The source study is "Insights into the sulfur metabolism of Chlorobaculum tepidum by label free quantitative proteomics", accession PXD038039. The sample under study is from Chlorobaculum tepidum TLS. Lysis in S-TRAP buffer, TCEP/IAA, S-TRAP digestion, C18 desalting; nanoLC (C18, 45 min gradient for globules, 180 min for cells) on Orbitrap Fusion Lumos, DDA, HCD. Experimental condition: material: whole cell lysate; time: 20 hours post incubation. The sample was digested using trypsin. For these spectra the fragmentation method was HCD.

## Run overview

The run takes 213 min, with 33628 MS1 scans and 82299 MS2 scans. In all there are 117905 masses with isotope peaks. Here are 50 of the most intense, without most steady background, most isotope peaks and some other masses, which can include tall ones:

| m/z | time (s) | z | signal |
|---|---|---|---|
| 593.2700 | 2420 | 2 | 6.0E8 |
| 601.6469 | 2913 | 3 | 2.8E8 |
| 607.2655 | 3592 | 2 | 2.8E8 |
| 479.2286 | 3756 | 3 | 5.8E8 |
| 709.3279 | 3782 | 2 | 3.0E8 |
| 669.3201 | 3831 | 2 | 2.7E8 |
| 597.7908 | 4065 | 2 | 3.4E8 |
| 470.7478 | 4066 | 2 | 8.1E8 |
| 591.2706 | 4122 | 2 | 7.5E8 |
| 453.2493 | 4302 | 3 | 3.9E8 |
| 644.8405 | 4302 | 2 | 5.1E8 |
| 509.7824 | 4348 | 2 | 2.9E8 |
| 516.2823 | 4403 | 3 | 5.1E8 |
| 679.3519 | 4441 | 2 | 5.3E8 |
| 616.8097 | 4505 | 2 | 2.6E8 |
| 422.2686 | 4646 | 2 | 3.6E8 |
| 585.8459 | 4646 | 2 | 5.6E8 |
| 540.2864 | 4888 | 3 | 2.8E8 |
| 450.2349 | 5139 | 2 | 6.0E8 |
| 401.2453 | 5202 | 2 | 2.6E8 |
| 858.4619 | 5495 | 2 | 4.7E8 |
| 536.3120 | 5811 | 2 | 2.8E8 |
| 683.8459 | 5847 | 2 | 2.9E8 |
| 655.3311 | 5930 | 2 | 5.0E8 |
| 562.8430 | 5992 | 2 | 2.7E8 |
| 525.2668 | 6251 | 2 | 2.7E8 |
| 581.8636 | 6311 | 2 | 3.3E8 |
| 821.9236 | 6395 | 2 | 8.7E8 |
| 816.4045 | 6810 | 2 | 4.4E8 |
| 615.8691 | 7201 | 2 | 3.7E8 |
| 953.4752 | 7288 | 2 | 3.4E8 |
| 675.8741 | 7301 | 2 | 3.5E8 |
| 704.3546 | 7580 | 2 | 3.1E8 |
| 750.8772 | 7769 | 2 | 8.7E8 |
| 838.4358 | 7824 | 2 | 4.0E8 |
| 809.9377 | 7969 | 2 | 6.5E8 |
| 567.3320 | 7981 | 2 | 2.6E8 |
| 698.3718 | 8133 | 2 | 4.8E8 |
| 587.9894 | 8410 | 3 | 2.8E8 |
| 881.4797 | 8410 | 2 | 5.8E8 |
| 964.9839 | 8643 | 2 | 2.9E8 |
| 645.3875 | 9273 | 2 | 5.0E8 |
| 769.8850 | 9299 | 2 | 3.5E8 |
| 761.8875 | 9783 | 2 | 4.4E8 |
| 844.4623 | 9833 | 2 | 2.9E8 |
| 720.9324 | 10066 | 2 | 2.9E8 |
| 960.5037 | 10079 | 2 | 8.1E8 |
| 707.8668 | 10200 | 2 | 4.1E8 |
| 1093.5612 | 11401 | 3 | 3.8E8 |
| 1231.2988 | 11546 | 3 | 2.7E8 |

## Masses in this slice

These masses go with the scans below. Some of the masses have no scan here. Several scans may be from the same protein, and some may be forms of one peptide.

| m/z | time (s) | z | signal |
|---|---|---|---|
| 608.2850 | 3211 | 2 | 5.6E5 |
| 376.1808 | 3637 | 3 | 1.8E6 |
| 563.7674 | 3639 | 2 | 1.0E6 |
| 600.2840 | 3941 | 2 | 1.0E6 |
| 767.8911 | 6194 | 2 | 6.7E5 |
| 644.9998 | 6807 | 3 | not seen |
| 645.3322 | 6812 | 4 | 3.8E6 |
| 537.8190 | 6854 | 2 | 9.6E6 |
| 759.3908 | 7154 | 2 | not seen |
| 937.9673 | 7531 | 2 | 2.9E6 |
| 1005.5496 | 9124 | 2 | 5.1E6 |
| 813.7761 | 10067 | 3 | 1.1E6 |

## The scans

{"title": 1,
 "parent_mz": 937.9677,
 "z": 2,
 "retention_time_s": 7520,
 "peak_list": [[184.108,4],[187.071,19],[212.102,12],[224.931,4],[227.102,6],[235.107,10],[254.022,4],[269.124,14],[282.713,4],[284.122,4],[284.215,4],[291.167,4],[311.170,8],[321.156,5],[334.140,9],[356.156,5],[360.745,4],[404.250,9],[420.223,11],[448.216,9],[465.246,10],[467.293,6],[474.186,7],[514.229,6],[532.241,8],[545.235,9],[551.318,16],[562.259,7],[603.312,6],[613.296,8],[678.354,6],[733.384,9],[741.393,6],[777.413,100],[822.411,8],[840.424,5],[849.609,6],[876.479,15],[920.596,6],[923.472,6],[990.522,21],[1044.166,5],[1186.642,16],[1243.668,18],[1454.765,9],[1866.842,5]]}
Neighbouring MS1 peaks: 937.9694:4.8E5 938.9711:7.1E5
Peptide: GEFSPNGPVNVPEFGTVK, probability 0.99
Protein: prolyl oligopeptidase (CT1301, Q8KCV9)
Labelled peaks: {"777.413": "y7", "990.522": "y9", "187.071": "b2", "1243.668": "y12", "551.318": "y5", "1186.642": "y11", "876.479": "y8", "269.124": "int. PNG", "212.102": "int. PN", "465.246": "int. PNGPV", "235.107": "int. FS", "404.250": "y4", "334.140": "b3", "1454.765": "y14", "532.241": "int. PEFGT", "311.170": "int. PVN", "227.102": "int. PE", "356.156": "int. SPNG", "184.108": "int. PN-CO"}

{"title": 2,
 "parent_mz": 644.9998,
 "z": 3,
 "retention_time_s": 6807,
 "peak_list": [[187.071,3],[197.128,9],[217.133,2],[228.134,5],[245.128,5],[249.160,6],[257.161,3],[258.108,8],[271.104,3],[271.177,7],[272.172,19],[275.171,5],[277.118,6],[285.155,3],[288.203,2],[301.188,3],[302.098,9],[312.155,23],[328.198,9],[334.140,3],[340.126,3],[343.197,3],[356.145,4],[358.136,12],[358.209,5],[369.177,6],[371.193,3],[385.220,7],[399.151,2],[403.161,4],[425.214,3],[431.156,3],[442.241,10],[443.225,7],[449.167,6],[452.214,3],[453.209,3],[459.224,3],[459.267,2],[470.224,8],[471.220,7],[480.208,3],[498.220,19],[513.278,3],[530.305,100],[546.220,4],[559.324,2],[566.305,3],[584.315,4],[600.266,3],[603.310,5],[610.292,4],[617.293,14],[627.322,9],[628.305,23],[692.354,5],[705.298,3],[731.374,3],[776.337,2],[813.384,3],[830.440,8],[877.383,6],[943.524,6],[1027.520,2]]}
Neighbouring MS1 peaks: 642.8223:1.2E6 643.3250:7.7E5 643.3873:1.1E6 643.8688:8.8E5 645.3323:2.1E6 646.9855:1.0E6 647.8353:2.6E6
Peptide: DGVKYPAVLITAGM[Oxidation]NDPR, probability 0.90
Protein: prolyl oligopeptidase (CT1301, Q8KCV9)
Labelled peaks: {"272.172": "y2", "830.440": "b8", "943.524": "b9", "877.383": "y8", "731.374": "b7", "813.384": "y8-CH4SO", "705.298": "y6", "776.337": "y7"}

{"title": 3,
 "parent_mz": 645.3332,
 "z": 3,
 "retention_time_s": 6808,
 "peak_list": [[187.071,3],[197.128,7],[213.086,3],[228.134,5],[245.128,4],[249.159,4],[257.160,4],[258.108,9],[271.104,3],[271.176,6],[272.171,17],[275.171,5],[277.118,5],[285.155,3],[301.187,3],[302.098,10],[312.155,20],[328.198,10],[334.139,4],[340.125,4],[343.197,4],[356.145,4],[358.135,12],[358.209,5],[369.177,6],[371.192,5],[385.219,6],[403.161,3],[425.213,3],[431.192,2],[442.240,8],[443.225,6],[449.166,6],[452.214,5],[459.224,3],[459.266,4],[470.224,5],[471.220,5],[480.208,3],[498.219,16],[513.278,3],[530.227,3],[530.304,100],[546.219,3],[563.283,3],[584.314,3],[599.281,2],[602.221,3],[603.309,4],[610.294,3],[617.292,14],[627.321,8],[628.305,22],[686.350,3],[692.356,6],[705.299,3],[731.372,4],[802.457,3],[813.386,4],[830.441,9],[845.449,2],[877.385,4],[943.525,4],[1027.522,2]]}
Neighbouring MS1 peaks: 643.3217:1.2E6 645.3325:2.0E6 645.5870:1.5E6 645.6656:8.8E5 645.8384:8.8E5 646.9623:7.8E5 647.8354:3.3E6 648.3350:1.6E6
Peptide: DGVKYPAVLITAGM[Oxidation]NDPR selected as M+1, probability 0.80 / anything else, probability 0.20
Protein: prolyl oligopeptidase (CT1301, Q8KCV9), if the peptide is right
Labelled peaks: {"272.171": "y2", "830.441": "b8", "877.385": "y8", "943.525": "b9", "813.386": "y8-CH4SO", "731.372": "b7", "705.299": "y6", "563.283": "b5"}

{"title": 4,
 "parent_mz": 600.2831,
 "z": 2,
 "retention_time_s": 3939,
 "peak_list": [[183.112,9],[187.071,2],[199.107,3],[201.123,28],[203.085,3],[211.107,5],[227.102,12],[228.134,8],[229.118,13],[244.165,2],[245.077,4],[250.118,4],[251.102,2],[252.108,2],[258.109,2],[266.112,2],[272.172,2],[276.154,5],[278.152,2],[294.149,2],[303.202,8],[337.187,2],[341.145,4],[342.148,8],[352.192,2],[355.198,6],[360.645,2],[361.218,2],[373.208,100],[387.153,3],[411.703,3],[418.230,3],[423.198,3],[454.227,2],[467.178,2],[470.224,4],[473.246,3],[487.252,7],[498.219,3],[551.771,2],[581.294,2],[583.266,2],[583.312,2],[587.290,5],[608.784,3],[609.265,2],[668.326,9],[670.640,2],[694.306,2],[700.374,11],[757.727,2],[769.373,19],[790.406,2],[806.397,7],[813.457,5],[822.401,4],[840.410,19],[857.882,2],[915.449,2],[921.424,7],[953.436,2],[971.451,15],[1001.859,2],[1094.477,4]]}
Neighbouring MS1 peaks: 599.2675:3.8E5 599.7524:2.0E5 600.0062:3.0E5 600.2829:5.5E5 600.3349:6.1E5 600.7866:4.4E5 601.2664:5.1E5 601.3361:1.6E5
Peptide: EVMATSYDGVK, probability 0.99
Protein: prolyl oligopeptidase (CT1301, Q8KCV9)
Labelled peaks: {"201.123": "a2", "840.410": "y8", "769.373": "y7", "971.451": "y9", "229.118": "b2", "668.326": "y6", "303.202": "y3", "342.148": "b3-H2O", "211.107": "b2-H2O", "822.401": "y8-H2O", "418.230": "y4", "411.703": "y8-H2O++", "581.294": "y5", "953.436": "y9-H2O", "467.178": "int. TSYD"}

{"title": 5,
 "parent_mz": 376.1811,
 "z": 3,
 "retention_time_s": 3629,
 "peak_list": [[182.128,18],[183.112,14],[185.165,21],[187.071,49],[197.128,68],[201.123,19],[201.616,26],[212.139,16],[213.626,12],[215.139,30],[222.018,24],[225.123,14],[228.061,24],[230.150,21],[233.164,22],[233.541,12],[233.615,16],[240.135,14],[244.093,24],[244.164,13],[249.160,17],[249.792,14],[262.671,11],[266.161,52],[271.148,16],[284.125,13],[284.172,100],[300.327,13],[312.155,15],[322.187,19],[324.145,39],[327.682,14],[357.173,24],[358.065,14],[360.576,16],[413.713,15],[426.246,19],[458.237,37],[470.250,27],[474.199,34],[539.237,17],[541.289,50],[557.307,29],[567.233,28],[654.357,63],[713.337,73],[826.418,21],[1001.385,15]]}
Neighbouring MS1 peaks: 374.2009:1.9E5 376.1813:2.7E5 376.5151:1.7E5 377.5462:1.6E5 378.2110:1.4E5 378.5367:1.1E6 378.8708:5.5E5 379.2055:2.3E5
Peptide: GGGELGDAWHK, probability 0.99
Protein: prolyl oligopeptidase (CT1301, Q8KCV9)
Labelled peaks: {"284.172": "y2", "713.337": "y6", "266.161": "y2-H2O", "541.289": "y4", "470.250": "y3", "357.173": "y6++", "244.093": "int. GGE", "826.418": "y7", "271.148": "y4++", "413.713": "y7++"}

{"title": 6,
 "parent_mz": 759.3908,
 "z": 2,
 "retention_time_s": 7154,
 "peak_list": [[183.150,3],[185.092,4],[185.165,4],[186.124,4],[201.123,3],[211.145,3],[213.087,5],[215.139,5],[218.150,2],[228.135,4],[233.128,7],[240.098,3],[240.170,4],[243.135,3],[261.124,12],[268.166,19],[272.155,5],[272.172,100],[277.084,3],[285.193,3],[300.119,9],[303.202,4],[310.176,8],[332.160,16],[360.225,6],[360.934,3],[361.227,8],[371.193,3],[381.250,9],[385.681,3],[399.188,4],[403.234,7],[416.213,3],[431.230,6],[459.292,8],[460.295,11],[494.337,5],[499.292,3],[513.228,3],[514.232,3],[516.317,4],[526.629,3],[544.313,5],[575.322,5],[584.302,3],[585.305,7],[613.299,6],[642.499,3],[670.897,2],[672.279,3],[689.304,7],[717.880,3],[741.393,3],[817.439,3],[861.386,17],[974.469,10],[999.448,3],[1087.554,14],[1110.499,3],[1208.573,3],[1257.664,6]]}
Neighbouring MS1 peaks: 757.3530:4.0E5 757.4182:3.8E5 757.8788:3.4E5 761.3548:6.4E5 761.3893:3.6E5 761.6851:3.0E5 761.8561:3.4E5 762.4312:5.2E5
Peptide: YPAVLITAGMNDPR, probability 0.99
Protein: prolyl oligopeptidase (CT1301, Q8KCV9)
Labelled peaks: {"272.172": "y2", "268.166": "int. PAV", "861.386": "y8", "332.160": "b3", "1087.554": "y10", "261.124": "b2", "974.469": "y9", "381.250": "int. PAVL", "403.234": "a4", "585.305": "y11-NH3++", "233.128": "a2", "689.304": "y6", "431.230": "b4", "1257.664": "y12", "215.139": "int. IT", "213.087": "int. DP", "494.337": "int. PAVLI", "544.313": "b5", "185.092": "int. DP-CO", "516.317": "a5", "672.279": "y6-NH3"}

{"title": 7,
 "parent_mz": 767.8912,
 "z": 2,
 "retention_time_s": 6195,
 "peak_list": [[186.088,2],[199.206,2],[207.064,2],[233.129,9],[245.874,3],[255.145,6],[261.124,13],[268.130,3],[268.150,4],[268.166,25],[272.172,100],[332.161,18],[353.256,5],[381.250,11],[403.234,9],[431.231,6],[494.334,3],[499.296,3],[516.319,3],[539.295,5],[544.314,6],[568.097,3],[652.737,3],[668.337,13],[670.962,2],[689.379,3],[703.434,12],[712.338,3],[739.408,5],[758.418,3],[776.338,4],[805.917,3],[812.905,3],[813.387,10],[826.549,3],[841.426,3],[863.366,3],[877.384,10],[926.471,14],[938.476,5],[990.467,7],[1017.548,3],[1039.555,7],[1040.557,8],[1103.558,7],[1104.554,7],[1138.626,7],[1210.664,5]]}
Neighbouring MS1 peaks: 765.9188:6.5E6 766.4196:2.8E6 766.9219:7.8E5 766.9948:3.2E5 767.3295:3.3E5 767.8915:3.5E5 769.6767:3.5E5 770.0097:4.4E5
Peptide: YPAVLITAGM[Oxidation]NDPR selected as M+1, probability 0.99
Protein: prolyl oligopeptidase (CT1301, Q8KCV9)
Labelled peaks: {"272.172": "y2", "268.166": "int. PAV", "332.161": "b3", "926.471": "y9-CH4SO", "261.124": "b2", "381.250": "int. PAVL", "877.384": "y8", "813.387": "y8-CH4SO", "403.234": "a4", "233.129": "a2", "1040.557": "y10-CH4SO 13C", "1104.554": "y10 13C", "1039.555": "y10-CH4SO", "990.467": "y9", "1103.558": "y10", "1138.626": "y11-CH4SO", "544.314": "b5", "431.231": "b4", "255.145": "y2-NH3", "776.338": "y7", "712.338": "y7-CH4SO", "516.319": "a5", "494.334": "int. PAVLI"}

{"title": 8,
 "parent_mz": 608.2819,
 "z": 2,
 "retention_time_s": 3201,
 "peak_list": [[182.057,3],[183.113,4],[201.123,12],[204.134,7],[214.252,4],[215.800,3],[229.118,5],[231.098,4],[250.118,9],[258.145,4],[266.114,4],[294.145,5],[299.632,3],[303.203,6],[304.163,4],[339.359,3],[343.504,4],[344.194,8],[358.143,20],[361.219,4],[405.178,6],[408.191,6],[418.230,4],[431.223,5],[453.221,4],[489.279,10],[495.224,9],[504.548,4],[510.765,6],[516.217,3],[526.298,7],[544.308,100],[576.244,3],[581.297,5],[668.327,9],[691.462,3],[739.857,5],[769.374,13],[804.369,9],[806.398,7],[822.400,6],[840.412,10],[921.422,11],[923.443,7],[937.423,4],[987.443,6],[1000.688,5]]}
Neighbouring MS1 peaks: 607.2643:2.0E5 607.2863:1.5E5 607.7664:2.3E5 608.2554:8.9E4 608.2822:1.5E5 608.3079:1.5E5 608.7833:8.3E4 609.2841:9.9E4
Compared with scan 4, the neutral mass is about 16.00 Da heavier. Recurring here: scan 4's b2, y3, y4, y5, y6, y7 and y8. Shifted by that mass: that scan's y9 to 987.443.
Peptide: EVM[Oxidation]ATSYDGVK, probability 0.99
Protein: prolyl oligopeptidase (CT1301, Q8KCV9)
Labelled peaks: {"358.143": "b3-H2O", "769.374": "y7", "201.123": "a2", "840.412": "y8", "668.327": "y6", "923.443": "y9-CH4SO", "303.203": "y3", "822.400": "y8-H2O", "987.443": "y9", "581.297": "y5", "229.118": "b2", "418.230": "y4"}

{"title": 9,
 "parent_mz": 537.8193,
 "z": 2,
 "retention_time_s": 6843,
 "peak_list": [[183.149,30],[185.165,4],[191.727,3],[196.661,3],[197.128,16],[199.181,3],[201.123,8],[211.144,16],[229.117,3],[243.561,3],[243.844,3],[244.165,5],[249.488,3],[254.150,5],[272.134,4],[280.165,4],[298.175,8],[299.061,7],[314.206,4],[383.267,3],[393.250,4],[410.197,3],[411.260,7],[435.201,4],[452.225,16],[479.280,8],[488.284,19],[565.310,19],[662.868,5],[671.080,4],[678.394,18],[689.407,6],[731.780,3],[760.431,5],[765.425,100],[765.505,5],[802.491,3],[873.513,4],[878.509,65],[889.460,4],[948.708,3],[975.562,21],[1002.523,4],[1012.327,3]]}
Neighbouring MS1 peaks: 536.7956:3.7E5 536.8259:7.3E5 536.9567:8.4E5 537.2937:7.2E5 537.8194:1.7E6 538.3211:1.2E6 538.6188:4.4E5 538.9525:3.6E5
Peptide: VPLSLIYNR, probability 0.99
Protein: prolyl oligopeptidase (CT1301, Q8KCV9)
Labelled peaks: {"765.425": "y6", "878.509": "y7", "183.149": "int. PL-CO", "975.562": "y8", "565.310": "y4", "488.284": "y8++", "678.394": "y5", "452.225": "y3", "211.144": "int. PL", "197.128": "b2", "298.175": "int. PLS", "479.280": "y8-H2O++", "201.123": "int. LS", "411.260": "int. PLSL", "435.201": "y3-NH3", "280.165": "int. PLS-H2O", "272.134": "y2-NH3", "314.206": "int. LSL"}

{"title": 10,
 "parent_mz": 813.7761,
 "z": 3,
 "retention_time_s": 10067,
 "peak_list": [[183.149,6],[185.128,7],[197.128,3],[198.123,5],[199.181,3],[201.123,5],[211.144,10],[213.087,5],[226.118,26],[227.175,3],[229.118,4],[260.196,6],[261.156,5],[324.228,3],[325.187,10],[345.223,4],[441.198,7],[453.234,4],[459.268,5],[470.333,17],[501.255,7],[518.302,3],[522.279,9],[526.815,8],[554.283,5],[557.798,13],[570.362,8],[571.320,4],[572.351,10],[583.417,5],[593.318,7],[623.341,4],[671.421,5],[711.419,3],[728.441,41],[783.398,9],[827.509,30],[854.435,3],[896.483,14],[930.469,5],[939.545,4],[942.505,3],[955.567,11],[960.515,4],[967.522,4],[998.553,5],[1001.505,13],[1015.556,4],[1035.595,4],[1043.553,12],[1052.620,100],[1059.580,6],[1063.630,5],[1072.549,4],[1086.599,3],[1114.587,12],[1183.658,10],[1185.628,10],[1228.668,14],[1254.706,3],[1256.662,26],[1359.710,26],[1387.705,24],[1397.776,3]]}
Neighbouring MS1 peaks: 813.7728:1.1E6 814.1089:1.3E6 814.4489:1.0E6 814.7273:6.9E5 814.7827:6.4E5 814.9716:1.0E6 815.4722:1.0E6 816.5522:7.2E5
Peptide: AITERPDLFAAAMPQVGVLNAVR, probability 0.99
Protein: prolyl oligopeptidase (CT1301, Q8KCV9)
Labelled peaks: {"1052.620": "y10", "728.441": "y7", "827.509": "y8", "1256.662": "b12", "1359.710": "a13", "226.118": "int. PQ", "1387.705": "b13", "896.483": "b8", "1228.668": "a12", "557.798": "b10++", "1043.553": "b9", "1114.587": "b10", "955.567": "y9", "572.351": "y5", "1185.628": "b11", "1183.658": "y11", "325.187": "int. PQV", "783.398": "b7", "522.279": "b9++", "526.815": "y10++", "593.318": "b11++", "185.128": "b2", "198.123": "int. PQ-CO", "671.421": "y6", "201.123": "int. DL-CO", "459.268": "y4", "213.087": "int. PD", "229.118": "int. DL", "1035.595": "y10-NH3", "1015.556": "a9", "345.223": "y3", "571.320": "b5", "711.419": "y7-NH3", "1086.599": "a10", "1254.706": "y12", "518.302": "y10-NH3++"}

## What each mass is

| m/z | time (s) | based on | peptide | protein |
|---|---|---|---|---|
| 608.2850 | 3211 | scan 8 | EVM[Oxidation]ATSYDGVK | prolyl oligopeptidase (Q8KCV9) |
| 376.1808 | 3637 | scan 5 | GGGELGDAWHK | prolyl oligopeptidase (Q8KCV9) |
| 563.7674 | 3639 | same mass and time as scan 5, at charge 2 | GGGELGDAWHK | prolyl oligopeptidase (Q8KCV9) |
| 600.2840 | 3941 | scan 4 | EVMATSYDGVK | prolyl oligopeptidase (Q8KCV9) |
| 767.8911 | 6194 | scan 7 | YPAVLITAGM[Oxidation]NDPR selected as M+1 | prolyl oligopeptidase (Q8KCV9) |
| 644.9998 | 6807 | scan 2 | DGVKYPAVLITAGM[Oxidation]NDPR | prolyl oligopeptidase (Q8KCV9) |
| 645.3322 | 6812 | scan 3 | DGVKYPAVLITAGM[Oxidation]NDPR selected as M+1 (uncertain) | prolyl oligopeptidase (Q8KCV9), if the peptide is right |
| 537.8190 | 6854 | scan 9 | VPLSLIYNR | prolyl oligopeptidase (Q8KCV9) |
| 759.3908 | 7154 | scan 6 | YPAVLITAGMNDPR | prolyl oligopeptidase (Q8KCV9) |
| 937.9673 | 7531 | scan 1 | GEFSPNGPVNVPEFGTVK | prolyl oligopeptidase (Q8KCV9) |
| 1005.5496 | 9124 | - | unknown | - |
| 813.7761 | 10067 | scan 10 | AITERPDLFAAAMPQVGVLNAVR | prolyl oligopeptidase (Q8KCV9) |

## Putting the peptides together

- Scans 1, 2, 4, 5, 6, 7, 8, 9 and 10: 7 peptides of prolyl oligopeptidase (CT1301, Q8KCV9). These scans cover residues 434-453, 500-510, 557-597 and 616-633 of its 695 residues. Scan 3 may belong here too.